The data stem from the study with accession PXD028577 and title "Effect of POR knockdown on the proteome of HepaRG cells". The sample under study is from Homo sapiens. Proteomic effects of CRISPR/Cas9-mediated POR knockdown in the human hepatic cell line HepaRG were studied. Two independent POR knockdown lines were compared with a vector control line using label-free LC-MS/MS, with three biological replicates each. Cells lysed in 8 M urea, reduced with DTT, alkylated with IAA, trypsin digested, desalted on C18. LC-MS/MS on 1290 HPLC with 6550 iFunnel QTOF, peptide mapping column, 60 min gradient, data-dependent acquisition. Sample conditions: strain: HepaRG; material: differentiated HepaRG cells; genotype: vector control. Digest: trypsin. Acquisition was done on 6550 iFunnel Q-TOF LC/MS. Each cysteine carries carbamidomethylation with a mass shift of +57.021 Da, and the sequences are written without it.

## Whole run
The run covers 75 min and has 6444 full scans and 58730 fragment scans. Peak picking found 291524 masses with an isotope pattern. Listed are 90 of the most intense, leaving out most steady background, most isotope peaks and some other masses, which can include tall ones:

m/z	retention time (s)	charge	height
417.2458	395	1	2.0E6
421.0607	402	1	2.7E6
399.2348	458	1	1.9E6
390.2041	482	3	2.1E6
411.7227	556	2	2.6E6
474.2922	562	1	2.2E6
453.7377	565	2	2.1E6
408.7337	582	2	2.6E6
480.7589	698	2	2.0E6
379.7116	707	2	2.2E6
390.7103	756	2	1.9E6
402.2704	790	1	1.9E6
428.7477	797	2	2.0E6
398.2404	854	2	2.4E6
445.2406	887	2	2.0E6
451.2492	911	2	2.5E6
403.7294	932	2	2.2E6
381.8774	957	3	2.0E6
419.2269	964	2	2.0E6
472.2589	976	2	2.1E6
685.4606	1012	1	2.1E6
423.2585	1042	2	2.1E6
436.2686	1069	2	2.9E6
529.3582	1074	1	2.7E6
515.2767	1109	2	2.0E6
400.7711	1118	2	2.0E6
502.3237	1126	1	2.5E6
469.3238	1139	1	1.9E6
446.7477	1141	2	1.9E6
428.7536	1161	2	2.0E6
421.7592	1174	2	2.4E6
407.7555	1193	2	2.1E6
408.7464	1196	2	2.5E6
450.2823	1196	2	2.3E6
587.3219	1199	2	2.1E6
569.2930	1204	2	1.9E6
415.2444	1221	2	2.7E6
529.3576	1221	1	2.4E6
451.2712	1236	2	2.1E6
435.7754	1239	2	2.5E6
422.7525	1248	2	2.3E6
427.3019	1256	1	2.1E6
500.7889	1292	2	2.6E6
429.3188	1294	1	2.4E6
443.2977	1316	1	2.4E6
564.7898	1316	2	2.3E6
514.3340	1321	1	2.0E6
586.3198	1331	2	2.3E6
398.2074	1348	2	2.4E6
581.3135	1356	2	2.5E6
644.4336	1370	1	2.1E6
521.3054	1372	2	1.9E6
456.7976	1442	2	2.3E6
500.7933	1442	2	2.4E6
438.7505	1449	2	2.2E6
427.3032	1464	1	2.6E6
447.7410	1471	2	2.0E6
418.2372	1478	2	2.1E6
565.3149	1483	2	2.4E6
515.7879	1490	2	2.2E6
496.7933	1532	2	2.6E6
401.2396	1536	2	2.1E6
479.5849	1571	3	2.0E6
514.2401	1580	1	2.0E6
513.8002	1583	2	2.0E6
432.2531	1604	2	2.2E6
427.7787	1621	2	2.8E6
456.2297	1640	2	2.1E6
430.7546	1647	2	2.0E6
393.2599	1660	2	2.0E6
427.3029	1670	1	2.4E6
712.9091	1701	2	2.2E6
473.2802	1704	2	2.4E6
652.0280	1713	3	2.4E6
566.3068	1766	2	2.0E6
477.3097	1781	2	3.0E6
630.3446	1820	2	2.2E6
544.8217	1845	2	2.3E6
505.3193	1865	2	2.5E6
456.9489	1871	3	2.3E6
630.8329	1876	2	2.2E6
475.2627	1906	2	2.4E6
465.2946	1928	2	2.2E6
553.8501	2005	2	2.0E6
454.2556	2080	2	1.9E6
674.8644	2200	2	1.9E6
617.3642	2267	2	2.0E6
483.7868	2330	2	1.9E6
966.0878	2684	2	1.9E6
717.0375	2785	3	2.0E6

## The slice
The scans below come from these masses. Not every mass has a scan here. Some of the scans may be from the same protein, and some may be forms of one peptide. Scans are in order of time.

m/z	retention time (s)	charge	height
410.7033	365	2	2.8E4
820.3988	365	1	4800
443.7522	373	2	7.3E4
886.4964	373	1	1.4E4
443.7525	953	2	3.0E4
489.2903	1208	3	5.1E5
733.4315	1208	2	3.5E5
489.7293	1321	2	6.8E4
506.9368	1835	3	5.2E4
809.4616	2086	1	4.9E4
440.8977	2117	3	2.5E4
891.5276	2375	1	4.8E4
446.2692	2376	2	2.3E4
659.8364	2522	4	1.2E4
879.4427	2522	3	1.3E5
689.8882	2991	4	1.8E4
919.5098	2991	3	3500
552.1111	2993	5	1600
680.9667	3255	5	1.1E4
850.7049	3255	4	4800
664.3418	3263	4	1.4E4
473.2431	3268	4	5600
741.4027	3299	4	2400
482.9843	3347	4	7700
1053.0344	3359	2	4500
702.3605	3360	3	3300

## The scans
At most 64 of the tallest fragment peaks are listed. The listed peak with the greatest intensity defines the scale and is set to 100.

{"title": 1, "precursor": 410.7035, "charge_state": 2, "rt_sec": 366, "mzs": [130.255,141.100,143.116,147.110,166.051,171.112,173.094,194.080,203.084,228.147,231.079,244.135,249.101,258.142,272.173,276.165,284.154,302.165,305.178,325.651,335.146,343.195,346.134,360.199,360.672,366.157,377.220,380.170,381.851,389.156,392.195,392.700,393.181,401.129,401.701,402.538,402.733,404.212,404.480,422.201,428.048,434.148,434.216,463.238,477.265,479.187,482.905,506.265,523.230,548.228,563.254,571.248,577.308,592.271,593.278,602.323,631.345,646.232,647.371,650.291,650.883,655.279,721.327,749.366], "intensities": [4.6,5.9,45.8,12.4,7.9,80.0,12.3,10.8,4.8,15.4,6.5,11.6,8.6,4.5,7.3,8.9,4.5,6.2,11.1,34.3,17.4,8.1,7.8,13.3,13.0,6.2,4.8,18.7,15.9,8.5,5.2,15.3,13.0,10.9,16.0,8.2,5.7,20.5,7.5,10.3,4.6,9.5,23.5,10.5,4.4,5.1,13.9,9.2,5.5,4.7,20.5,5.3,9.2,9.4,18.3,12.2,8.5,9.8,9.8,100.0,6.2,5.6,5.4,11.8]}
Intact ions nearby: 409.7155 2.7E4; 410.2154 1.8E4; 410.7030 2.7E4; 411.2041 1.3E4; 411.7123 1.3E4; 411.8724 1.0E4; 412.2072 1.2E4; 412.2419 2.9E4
Putative peptide: AVSEVCR
How sure: fairly confident
Protein: RNA-binding protein RO60 (RO60, P10155)
Peak annotations: {"143.116": "a2", "171.112": "b2", "258.142": "b3", "325.651": "y5^2", "335.146": "y2", "401.701": "parent-H2O^2", "434.216": "y3", "563.254": "y4", "650.291": "y5", "749.366": "y6"}

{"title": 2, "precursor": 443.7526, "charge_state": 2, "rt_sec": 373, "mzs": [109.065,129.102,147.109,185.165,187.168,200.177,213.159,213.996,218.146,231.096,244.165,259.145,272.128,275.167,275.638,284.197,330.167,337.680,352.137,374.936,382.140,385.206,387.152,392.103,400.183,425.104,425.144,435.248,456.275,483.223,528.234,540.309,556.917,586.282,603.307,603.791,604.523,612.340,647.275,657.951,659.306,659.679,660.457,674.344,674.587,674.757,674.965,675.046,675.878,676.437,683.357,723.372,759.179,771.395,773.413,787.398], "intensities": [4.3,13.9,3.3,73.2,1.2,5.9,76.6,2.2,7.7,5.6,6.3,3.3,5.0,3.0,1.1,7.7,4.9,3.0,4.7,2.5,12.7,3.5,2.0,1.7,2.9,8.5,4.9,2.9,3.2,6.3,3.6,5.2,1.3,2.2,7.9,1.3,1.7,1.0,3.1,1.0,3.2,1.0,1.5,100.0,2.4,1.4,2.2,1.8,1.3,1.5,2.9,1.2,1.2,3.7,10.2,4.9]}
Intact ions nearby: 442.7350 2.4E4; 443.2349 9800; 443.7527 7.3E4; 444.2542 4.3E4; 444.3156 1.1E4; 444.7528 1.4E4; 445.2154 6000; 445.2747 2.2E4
Putative peptide: LVAAEQQK
How sure: fairly confident
Protein: Mitochondrial import inner membrane translocase subunit Tim8 B (TIMM8B, Q9Y5J9)
Peak annotations: {"129.102": "y1-H2O", "185.165": "a2", "213.159": "b2", "275.167": "y2", "284.197": "b3", "337.680": "y6^2", "400.183": "int. AAEQ", "586.282": "y5-NH3", "603.307": "y5", "612.340": "b6", "674.344": "y6", "723.372": "b7-NH3", "773.413": "y7"}

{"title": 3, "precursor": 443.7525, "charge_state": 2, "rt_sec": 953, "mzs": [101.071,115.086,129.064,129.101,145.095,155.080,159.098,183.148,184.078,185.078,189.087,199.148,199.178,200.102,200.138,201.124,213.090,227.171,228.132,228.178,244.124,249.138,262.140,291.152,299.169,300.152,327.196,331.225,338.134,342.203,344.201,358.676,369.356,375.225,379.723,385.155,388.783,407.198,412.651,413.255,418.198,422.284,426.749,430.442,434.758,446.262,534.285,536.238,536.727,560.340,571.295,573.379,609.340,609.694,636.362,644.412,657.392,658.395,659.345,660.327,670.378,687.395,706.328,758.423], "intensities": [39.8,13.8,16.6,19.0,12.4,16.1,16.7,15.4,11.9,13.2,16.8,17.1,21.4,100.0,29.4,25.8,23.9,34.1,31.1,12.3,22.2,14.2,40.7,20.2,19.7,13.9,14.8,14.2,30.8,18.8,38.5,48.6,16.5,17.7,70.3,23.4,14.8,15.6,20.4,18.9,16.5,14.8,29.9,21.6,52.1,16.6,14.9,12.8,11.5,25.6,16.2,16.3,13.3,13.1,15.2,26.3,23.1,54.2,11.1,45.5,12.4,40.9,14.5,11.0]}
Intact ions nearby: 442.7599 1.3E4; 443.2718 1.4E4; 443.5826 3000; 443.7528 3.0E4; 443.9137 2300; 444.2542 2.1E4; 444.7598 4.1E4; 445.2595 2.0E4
Putative peptide: GAAQLALDK
How sure: fairly confident
Protein: Very long-chain specific acyl-CoA dehydrogenase, mitochondrial (ACADVL, P49748)
Peak annotations: {"101.071": "a2", "129.064": "b2", "129.101": "y1-H2O", "200.102": "b3", "244.124": "y2-H2O", "262.140": "y2", "300.152": "int. ALD", "344.201": "y6^2", "375.225": "y3", "379.723": "y7^2", "446.262": "y4", "670.378": "y6-NH3", "687.395": "y6", "758.423": "y7"}

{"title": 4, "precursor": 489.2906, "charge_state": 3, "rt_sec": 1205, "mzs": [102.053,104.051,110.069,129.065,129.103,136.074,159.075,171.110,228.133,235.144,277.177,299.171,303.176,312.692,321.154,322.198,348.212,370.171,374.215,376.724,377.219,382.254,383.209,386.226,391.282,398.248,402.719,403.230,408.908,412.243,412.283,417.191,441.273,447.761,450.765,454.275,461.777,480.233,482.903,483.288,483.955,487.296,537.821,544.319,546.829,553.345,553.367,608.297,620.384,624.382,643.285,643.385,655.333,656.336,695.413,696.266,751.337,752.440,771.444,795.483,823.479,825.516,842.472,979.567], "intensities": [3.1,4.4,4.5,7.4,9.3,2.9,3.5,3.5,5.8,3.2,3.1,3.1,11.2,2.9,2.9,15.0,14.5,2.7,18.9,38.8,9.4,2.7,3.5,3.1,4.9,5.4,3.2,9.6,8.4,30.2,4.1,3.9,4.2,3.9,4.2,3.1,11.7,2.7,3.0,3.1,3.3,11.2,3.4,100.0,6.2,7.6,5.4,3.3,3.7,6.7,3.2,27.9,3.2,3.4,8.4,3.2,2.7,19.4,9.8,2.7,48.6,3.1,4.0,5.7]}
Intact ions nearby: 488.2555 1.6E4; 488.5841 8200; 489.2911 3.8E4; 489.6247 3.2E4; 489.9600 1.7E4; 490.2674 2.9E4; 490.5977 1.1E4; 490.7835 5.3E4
Putative peptide: TRPVVAAGAVGLAQR
How sure: confident
Protein: Medium-chain specific acyl-CoA dehydrogenase, mitochondrial (ACADM, P11310)
Peak annotations: {"129.065": "int. AG", "228.133": "int. GAV", "277.177": "b5^2", "299.171": "int. VAAG", "303.176": "y2", "312.692": "b6^2", "322.198": "y6^2", "348.212": "b7^2", "374.215": "y3", "376.724": "b8^2", "386.226": "y8^2", "403.230": "b9-H2O^2", "412.243": "b9^2", "454.275": "b4", "461.777": "b10^2", "483.288": "parent-H2O^3", "487.296": "y4", "537.821": "b12-H2O^2", "544.319": "y5", "546.829": "b12^2", "553.345": "b5", "624.382": "b6", "643.385": "y6", "695.413": "b7", "752.440": "b8", "771.444": "y8", "795.483": "a9", "823.479": "b9", "842.472": "y9", "979.567": "b11"}

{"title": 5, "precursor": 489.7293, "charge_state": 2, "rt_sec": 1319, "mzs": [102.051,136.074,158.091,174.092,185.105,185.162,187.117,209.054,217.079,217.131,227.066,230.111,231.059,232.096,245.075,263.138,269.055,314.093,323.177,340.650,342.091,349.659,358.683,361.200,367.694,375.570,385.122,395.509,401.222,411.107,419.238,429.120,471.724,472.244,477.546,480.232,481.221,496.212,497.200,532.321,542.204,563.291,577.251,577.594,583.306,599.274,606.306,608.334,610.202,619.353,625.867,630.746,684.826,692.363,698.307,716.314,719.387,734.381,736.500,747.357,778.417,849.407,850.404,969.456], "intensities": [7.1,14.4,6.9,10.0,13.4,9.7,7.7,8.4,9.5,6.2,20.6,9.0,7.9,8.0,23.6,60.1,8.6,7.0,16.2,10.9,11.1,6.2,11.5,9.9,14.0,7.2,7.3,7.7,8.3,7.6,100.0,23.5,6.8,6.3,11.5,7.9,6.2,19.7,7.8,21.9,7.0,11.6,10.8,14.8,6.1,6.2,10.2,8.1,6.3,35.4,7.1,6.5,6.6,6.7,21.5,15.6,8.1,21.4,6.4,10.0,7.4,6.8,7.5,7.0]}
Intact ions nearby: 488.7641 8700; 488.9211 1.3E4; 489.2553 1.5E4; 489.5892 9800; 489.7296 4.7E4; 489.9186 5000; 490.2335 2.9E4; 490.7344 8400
Putative peptide: EDQKM[+15.9949]SPK
How sure: leaning
Protein: Zinc finger transcription factor Trps1 (TRPS1, Q9UHF7), if the peptide is right
Peak annotations: {"217.079": "a2", "227.066": "b2-H2O", "245.075": "b2", "367.694": "y6^2", "481.221": "parent-NH3^2", "734.381": "y6", "849.407": "y7"}

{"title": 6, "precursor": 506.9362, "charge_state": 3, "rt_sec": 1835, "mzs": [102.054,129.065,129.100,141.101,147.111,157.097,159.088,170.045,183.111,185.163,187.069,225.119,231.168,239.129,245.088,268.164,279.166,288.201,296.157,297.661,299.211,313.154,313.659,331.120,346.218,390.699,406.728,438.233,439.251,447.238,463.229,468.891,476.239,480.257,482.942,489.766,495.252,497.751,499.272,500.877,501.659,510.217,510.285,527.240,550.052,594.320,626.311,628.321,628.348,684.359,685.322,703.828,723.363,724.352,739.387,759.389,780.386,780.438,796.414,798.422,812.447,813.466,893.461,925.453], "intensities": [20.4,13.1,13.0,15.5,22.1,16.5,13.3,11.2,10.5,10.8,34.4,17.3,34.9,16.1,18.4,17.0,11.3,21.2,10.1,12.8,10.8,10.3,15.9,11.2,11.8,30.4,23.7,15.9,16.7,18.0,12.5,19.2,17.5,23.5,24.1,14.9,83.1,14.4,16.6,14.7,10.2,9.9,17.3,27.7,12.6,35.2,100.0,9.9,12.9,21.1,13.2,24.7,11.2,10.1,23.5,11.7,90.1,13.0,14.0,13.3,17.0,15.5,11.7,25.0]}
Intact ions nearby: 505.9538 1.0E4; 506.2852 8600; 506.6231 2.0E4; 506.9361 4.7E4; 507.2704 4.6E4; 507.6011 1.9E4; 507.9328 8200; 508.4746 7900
Putative peptide: VPSENVLGEVGSGFK
How sure: fairly confident
Protein: Very long-chain specific acyl-CoA dehydrogenase, mitochondrial (ACADVL, P49748)
Peak annotations: {"102.054": "E immonium", "129.100": "y1-H2O", "147.111": "y1", "157.097": "int. VG", "187.069": "int. GE", "239.129": "y5-H2O^2", "297.661": "y6^2", "331.120": "int. SEN", "390.699": "y8^2", "438.233": "y4", "447.238": "y9^2", "495.252": "y5", "510.217": "b5-NH3", "527.240": "b5", "594.320": "y6", "626.311": "b6", "723.363": "y7", "739.387": "b7", "780.386": "y8", "796.414": "b8", "893.461": "y9", "925.453": "b9"}

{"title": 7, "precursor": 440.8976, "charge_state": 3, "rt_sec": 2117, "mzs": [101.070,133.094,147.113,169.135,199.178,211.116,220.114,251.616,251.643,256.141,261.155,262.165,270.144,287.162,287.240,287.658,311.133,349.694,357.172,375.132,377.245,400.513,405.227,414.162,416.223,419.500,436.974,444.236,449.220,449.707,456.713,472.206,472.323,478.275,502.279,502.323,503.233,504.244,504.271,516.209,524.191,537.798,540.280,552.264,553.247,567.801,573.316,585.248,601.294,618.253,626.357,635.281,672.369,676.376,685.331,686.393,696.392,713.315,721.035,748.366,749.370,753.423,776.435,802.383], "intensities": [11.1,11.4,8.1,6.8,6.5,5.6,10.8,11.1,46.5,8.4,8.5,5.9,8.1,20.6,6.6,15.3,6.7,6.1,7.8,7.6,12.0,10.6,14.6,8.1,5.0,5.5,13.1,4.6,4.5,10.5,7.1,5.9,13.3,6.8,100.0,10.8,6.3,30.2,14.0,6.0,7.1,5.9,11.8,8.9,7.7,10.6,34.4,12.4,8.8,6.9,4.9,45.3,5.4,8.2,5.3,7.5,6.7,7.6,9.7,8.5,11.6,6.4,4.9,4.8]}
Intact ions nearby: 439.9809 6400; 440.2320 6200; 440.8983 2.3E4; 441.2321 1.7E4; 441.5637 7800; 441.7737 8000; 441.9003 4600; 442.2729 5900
Putative peptide: FLNEMIAPVMR
How sure: confident
Protein: Prenylcysteine oxidase 1 (PCYOX1, Q9UHG3)
Peak annotations: {"251.643": "y4^2", "261.155": "b2", "287.162": "y5^2", "375.132": "int. NEM", "405.227": "y3", "502.279": "y4", "504.244": "b4", "573.316": "y5", "618.253": "b5-NH3", "635.281": "b5", "686.393": "y6", "748.366": "b6", "802.383": "b7-NH3"}

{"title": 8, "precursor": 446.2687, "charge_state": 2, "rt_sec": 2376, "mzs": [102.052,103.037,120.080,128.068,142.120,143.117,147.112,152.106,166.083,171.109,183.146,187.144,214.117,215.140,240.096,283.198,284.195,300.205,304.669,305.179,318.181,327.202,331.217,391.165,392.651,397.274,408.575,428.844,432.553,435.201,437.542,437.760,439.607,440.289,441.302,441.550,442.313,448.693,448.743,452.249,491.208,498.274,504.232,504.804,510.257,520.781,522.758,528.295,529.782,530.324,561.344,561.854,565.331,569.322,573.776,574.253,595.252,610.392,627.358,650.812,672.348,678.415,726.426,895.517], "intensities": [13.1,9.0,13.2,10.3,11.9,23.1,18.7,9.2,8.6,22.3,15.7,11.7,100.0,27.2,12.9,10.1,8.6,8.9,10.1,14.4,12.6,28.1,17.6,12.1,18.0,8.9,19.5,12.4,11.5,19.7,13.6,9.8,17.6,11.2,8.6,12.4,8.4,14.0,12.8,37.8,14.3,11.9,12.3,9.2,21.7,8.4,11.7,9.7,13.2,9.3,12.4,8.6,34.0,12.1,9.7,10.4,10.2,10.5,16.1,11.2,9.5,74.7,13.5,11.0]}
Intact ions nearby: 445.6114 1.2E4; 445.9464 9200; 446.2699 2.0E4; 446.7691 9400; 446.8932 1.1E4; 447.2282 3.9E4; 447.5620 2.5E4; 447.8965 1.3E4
Putative peptide: [+43.0058]-GILLFGTK
How sure: fairly confident
Protein: Very long-chain specific acyl-CoA dehydrogenase, mitochondrial (ACADVL, P49748)
Peak annotations: {"120.080": "F immonium", "147.112": "y1", "214.117": "b2", "305.179": "y3", "318.181": "int. LFG", "327.202": "b3", "440.289": "b4", "452.249": "y4", "565.331": "y5", "678.415": "y6"}

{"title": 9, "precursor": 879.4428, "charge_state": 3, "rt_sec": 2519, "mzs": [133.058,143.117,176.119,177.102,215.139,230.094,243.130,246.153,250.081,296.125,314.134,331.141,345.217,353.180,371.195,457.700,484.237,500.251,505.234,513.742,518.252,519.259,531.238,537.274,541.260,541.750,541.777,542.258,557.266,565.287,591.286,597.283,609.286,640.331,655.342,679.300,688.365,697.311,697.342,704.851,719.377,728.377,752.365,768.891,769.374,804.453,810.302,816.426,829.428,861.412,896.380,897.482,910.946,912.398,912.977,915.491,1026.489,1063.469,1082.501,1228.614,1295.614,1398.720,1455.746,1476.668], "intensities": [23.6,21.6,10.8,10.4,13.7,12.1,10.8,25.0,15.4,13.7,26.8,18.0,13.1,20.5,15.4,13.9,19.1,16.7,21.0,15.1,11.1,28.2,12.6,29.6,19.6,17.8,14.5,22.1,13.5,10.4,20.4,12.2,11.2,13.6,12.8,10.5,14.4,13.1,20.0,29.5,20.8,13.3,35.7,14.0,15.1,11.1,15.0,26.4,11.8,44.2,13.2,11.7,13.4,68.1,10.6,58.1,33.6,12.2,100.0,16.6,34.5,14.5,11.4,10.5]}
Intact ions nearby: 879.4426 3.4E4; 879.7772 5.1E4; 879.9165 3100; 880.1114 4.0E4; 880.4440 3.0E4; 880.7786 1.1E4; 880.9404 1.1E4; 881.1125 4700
Putative peptide: ELGAFGLQVPSELGGVGLCNTQYAR
How sure: confident
Protein: Very long-chain specific acyl-CoA dehydrogenase, mitochondrial (ACADVL, P49748)
Peak annotations: {"215.139": "a2", "243.130": "b2", "246.153": "y2", "296.125": "int. PSE-H2O", "314.134": "int. PSE", "331.141": "int. GLC", "353.180": "b4-H2O", "371.195": "b4", "484.237": "int. PSELG", "500.251": "b5-H2O", "518.252": "b5", "537.274": "y4", "541.260": "int. PSELGG", "541.750": "y9^2", "557.266": "b6-H2O", "591.286": "y10^2", "688.365": "b7", "704.851": "y13^2", "752.365": "y6", "769.374": "y14^2", "816.426": "b8", "861.412": "y16^2", "897.482": "b9-H2O", "910.946": "y17^2", "912.398": "y7", "915.491": "b9", "1082.501": "y9", "1228.614": "b12", "1295.614": "y12", "1398.720": "b14", "1455.746": "b15"}

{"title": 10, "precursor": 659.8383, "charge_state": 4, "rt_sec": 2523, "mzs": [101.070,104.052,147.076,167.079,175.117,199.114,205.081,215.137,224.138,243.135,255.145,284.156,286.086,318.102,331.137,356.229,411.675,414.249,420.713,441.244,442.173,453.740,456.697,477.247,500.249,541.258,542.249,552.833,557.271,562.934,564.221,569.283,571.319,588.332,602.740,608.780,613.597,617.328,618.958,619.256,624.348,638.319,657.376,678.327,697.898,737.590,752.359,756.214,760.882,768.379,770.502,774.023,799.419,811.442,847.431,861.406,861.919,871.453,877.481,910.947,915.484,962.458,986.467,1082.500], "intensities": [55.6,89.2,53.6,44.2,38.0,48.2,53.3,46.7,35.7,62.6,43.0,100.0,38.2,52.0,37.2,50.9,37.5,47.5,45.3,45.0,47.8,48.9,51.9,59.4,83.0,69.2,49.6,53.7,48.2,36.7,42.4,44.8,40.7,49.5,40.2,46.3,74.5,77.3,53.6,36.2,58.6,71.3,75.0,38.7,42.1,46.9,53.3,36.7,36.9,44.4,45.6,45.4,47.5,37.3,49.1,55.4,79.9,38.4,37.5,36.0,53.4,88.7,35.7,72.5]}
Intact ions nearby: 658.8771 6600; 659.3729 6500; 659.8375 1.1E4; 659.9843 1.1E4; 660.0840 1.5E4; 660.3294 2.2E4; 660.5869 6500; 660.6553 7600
The same neutral mass as scan 9, in a different charge state and at about the same time. Recurring here: that scan's b2, b9, y6, y9, y16^2 and y17^2.
Putative peptide: ELGAFGLQVPSELGGVGLCNTQYAR
How sure: fairly confident
Protein: Very long-chain specific acyl-CoA dehydrogenase, mitochondrial (ACADVL, P49748)
Peak annotations: {"101.070": "Q immonium", "175.117": "y1", "215.137": "a2", "243.135": "b2", "284.156": "int. VPS", "331.137": "int. GLC", "456.697": "y7^2", "500.249": "b5-H2O", "541.258": "int. PSELGG", "557.271": "b6-H2O", "638.319": "y5", "752.359": "y6", "861.406": "y16^2", "910.947": "y17^2", "915.484": "b9", "1082.500": "y9"}

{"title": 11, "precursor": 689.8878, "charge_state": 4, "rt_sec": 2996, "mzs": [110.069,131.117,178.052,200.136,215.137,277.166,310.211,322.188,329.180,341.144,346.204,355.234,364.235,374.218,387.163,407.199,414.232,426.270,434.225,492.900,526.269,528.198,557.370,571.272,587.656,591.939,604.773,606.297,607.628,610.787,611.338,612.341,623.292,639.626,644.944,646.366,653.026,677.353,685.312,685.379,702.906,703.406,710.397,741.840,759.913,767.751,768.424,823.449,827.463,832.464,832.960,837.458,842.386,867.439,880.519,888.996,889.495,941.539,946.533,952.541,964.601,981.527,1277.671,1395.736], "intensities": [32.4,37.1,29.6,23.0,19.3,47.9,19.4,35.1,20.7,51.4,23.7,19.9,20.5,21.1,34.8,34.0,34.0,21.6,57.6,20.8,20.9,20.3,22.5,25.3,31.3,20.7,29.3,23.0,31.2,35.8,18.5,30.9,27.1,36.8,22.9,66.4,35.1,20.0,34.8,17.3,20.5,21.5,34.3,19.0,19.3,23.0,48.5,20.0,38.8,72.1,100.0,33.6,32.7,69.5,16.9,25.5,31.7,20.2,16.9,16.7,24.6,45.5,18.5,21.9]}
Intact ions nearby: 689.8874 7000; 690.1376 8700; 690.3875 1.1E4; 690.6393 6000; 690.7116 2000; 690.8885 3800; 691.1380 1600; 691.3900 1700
Putative peptide: RWLPAGDALLQMITIHLPSPVTAQK
How sure: fairly confident
Protein: Elongation factor 2 (EEF2, P13639)
Peak annotations: {"110.069": "H immonium", "277.166": "b4^2", "322.188": "y6^2", "329.180": "y3-NH3", "341.144": "int. PAGD", "346.204": "y3", "355.234": "int. LLQ", "414.232": "y8^2", "426.270": "int. ALLQ", "434.225": "b8^2", "611.338": "b11^2", "646.366": "y12^2", "685.379": "parent-H2O^4", "702.906": "y13^2", "703.406": "y13^2 iso1", "759.913": "y14-NH3^2", "767.751": "y22^3", "768.424": "y14^2", "823.449": "y15-H2O^2", "827.463": "y8", "832.464": "y15^2", "832.960": "y15^2 iso1", "867.439": "b8", "888.996": "y16^2", "889.495": "y16^2 iso1"}

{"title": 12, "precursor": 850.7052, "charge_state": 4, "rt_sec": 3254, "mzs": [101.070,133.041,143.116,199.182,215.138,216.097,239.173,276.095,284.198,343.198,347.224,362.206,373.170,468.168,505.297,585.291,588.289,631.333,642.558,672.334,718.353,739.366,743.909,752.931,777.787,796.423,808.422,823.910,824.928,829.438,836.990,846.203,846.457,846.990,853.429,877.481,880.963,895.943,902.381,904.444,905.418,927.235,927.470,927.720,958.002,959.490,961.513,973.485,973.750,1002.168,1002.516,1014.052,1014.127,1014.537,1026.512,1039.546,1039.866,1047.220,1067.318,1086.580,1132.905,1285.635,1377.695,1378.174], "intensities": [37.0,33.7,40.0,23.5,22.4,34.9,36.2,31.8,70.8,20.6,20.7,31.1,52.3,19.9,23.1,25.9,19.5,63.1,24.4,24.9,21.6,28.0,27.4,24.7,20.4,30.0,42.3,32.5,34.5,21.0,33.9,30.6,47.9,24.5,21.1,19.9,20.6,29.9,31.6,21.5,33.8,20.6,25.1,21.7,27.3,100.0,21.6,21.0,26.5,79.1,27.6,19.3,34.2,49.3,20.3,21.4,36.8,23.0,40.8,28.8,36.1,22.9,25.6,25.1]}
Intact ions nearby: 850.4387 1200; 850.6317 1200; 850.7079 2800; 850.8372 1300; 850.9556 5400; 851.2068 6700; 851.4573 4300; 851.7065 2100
Putative peptide: GLLIQDAHFHQLLCLLNSQIASVWHGTLSK
How sure: tentative
Protein: FAST kinase domain-containing protein 4 (TBRG4, Q969Z0), if the peptide is right
Peak annotations: {"101.070": "Q immonium", "133.041": "C(cam) immonium", "143.116": "a2", "284.198": "b3", "347.224": "y3", "505.297": "y5", "743.909": "b13^2", "846.203": "parent-H2O^4", "846.457": "parent-NH3^4", "877.481": "y16^2", "1014.052": "y18^2", "1014.537": "y9", "1039.546": "y27^3"}

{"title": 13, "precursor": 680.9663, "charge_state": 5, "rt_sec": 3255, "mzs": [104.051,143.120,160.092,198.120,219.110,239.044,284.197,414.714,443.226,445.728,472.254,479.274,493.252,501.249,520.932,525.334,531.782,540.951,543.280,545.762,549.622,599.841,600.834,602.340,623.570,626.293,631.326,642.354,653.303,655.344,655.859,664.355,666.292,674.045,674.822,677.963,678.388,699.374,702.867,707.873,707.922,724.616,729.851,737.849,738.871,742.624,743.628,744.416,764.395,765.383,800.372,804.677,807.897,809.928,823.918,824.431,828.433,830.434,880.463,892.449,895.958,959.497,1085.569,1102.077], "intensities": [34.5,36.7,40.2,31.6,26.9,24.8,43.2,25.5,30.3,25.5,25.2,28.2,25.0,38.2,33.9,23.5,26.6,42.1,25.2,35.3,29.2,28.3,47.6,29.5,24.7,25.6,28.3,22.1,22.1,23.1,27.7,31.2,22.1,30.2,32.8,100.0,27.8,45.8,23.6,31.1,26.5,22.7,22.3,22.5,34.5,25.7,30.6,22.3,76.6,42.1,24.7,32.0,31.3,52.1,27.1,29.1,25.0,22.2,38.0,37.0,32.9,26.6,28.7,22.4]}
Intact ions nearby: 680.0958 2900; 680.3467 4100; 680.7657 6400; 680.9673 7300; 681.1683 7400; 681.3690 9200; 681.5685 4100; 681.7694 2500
Putative peptide: GLLIQDAHFHQLLCLLNSQIASVWHGTLSK via the M+1 peak
How sure: leaning
Protein: FAST kinase domain-containing protein 4 (TBRG4, Q969Z0), if the peptide is right
Peak annotations: {"143.120": "a2", "284.197": "b3", "414.714": "y7^2", "501.249": "int. CLLN", "525.334": "b5", "543.280": "y10^2", "549.622": "b14^3", "599.841": "y11^2", "642.354": "y6", "655.344": "y12-NH3^2", "764.395": "y14^2", "823.918": "b14^2", "828.433": "y7", "830.434": "b8-H2O", "880.463": "b15^2", "1085.569": "y10"}

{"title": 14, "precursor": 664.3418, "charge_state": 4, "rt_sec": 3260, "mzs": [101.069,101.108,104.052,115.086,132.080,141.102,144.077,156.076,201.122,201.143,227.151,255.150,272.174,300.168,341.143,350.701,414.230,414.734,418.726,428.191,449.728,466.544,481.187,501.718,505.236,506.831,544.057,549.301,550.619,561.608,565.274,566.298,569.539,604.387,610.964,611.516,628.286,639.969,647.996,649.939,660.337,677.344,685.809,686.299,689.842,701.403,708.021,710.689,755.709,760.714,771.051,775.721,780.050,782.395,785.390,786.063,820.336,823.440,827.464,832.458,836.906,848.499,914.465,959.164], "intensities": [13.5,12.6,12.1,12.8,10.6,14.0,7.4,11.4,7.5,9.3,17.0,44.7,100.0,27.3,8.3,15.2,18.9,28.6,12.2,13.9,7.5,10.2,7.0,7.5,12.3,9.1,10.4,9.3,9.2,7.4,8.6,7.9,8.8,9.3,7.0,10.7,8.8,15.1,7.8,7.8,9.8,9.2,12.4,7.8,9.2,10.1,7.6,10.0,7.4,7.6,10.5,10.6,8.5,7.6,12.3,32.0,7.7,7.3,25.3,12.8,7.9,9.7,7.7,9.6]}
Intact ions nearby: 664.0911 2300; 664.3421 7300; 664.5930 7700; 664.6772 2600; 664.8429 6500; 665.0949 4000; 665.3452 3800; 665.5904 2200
Putative peptide: no peptide assigned

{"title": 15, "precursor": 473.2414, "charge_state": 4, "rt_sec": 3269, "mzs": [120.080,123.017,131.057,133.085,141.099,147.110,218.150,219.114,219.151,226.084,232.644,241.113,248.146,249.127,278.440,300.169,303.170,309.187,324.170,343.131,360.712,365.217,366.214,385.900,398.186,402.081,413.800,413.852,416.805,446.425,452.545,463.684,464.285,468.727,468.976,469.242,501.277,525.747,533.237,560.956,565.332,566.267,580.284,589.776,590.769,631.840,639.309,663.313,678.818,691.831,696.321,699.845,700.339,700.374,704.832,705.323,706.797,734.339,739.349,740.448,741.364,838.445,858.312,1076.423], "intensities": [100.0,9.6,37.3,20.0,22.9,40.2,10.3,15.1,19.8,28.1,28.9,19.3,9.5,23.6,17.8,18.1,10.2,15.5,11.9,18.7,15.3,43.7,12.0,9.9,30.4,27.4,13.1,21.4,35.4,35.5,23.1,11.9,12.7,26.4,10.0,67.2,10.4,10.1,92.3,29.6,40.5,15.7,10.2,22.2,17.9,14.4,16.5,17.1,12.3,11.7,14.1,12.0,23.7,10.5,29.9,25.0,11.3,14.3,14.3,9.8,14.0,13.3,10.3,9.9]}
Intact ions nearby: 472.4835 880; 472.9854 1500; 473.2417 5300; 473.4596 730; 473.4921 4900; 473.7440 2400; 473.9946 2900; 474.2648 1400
Putative peptide: LWISNGGLADIFTVFAK with a calcium ion in place of two protons (+37.947 Da); the site is not settled
How sure: tentative
Protein: Very long-chain specific acyl-CoA dehydrogenase, mitochondrial (ACADVL, P49748), if the peptide is right
Peak annotations: {"120.080": "F immonium", "147.110": "y1", "218.150": "y2", "232.644": "y4^2", "300.169": "b2", "365.217": "y3", "464.285": "y4", "565.332": "y5", "739.349": "y14^2"}

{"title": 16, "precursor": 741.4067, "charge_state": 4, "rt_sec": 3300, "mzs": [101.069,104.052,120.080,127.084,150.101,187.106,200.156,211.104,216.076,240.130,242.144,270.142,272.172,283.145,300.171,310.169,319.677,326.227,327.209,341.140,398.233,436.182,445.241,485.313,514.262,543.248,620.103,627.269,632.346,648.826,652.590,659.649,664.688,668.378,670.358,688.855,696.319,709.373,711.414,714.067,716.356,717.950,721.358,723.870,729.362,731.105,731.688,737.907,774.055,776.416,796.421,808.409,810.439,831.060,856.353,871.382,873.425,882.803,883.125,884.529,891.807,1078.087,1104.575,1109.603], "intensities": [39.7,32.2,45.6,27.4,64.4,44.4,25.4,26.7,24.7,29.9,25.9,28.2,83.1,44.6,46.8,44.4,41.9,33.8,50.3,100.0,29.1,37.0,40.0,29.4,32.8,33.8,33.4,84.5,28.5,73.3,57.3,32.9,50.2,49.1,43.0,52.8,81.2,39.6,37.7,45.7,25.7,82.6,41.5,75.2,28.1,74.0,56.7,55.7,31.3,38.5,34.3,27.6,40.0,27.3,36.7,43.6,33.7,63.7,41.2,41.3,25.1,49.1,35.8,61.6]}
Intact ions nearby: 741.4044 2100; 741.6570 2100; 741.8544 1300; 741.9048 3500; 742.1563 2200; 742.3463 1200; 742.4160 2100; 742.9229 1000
Putative peptide: unidentified

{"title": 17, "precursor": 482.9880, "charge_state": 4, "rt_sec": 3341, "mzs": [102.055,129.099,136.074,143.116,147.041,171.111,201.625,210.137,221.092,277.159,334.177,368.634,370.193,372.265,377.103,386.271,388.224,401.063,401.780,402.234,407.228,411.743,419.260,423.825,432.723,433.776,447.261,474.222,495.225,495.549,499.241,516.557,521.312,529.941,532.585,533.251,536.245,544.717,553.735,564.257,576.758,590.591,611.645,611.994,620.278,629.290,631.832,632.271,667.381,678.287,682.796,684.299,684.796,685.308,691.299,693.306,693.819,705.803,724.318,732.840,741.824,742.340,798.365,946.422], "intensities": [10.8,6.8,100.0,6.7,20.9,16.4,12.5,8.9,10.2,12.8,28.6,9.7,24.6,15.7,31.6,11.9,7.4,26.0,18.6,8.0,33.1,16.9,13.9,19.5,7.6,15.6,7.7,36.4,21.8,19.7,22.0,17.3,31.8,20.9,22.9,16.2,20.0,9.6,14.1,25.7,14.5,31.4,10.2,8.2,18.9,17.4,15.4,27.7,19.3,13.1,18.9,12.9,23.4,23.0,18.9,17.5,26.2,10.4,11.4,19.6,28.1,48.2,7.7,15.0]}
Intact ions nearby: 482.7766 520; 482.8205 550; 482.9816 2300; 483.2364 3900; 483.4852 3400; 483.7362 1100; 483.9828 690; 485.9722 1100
Putative peptide: YGLIPEEFFQFLYPK with a potassium ion in place of a proton (+37.956 Da); the site is not settled
How sure: doubtful
Protein: ATP synthase peripheral stalk subunit b, mitochondrial (ATP5PB, P24539), if the peptide is right
Peak annotations: {"102.055": "E immonium", "136.074": "Y immonium", "221.092": "b2", "334.177": "b3", "407.228": "y3", "447.261": "b4", "667.381": "y5", "684.299": "y10-H2O^2", "684.796": "y10-NH3^2", "693.306": "y10^2", "732.840": "y11-H2O^2", "741.824": "y11^2", "798.365": "y12^2"}

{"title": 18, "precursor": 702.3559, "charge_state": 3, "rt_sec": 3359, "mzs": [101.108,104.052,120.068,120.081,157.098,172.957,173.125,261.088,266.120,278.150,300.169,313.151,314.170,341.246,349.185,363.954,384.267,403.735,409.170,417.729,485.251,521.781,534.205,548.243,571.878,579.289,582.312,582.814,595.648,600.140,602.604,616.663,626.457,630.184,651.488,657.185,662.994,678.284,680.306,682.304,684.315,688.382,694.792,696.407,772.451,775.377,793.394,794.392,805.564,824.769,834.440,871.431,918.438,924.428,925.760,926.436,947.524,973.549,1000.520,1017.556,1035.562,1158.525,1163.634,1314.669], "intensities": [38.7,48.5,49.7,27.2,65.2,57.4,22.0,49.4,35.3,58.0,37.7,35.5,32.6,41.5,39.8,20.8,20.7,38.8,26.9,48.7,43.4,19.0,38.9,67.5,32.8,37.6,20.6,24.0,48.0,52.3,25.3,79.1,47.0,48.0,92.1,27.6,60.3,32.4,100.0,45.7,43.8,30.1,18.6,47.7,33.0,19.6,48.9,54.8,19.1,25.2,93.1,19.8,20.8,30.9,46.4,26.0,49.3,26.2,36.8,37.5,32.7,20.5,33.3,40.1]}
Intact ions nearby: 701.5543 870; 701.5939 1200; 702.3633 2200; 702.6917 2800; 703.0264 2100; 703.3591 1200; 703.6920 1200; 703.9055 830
Putative peptide: [+43.0058]-LLVEHQAISFMLAEMAMK
How sure: fairly confident
Protein: Medium-chain specific acyl-CoA dehydrogenase, mitochondrial (ACADM, P11310)
Peak annotations: {"101.108": "K immonium", "104.052": "M immonium", "120.081": "F immonium", "157.098": "b1", "278.150": "y2", "314.170": "int. LAE", "349.185": "y3", "417.729": "b7^2", "582.312": "b10-H2O^2", "582.814": "b10-H2O^2 iso1", "680.306": "y6", "775.377": "y7-H2O", "793.394": "y7", "834.440": "b7", "918.438": "y16^2", "924.428": "y8", "947.524": "b8", "1158.525": "y10"}

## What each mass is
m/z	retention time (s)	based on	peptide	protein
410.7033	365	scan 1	AVSEVCR	RO60
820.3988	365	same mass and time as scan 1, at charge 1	AVSEVCR	RO60
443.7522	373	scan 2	LVAAEQQK	TIMM8B
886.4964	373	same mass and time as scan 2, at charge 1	LVAAEQQK	TIMM8B
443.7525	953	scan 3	GAAQLALDK	ACADVL
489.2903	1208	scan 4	TRPVVAAGAVGLAQR	ACADM
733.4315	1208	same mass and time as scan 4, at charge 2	TRPVVAAGAVGLAQR	ACADM
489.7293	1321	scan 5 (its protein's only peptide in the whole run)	EDQKM[+15.9949]SPK (uncertain)	TRPS1, if the peptide is right (rests on one peptide)
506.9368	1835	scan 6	VPSENVLGEVGSGFK	ACADVL
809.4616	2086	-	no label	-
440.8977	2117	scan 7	FLNEMIAPVMR	PCYOX1
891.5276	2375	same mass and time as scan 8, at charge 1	[+43.0058]-GILLFGTK	ACADVL
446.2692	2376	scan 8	[+43.0058]-GILLFGTK	ACADVL
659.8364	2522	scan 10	ELGAFGLQVPSELGGVGLCNTQYAR	ACADVL
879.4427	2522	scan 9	ELGAFGLQVPSELGGVGLCNTQYAR	ACADVL
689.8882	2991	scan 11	RWLPAGDALLQMITIHLPSPVTAQK	EEF2
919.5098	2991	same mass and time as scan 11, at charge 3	RWLPAGDALLQMITIHLPSPVTAQK	EEF2
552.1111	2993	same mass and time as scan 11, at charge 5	RWLPAGDALLQMITIHLPSPVTAQK	EEF2
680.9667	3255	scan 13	GLLIQDAHFHQLLCLLNSQIASVWHGTLSK via the M+1 peak (uncertain)	TBRG4, if the peptide is right
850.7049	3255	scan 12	GLLIQDAHFHQLLCLLNSQIASVWHGTLSK (uncertain)	TBRG4, if the peptide is right
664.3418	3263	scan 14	no label	-
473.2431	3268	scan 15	LWISNGGLADIFTVFAK plus a calcium ion in place of two protons (+37.947 Da), site not determined (only a guess)	ACADVL, if the peptide is right
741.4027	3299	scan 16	no label	-
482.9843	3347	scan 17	YGLIPEEFFQFLYPK + a potassium ion in place of a proton (+37.956 Da) (site open) (only a guess)	ATP5PB, if the peptide is right
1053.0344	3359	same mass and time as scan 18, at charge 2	[+43.0058]-LLVEHQAISFMLAEMAMK	ACADM
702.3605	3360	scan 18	[+43.0058]-LLVEHQAISFMLAEMAMK	ACADM

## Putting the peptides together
- Scans 3, 6, 8, 9 and 10: 4 peptides of Very long-chain specific acyl-CoA dehydrogenase, mitochondrial (ACADVL, P49748). These scans cover residues 43-51, 138-162, 188-195 and 317-331 of its 655 residues. Scan 15 may belong here too.
- Scans 4 and 18: 2 peptides of Medium-chain specific acyl-CoA dehydrogenase, mitochondrial (ACADM, P11310). These scans cover residues 280-294 and 312-329 of its 421 residues.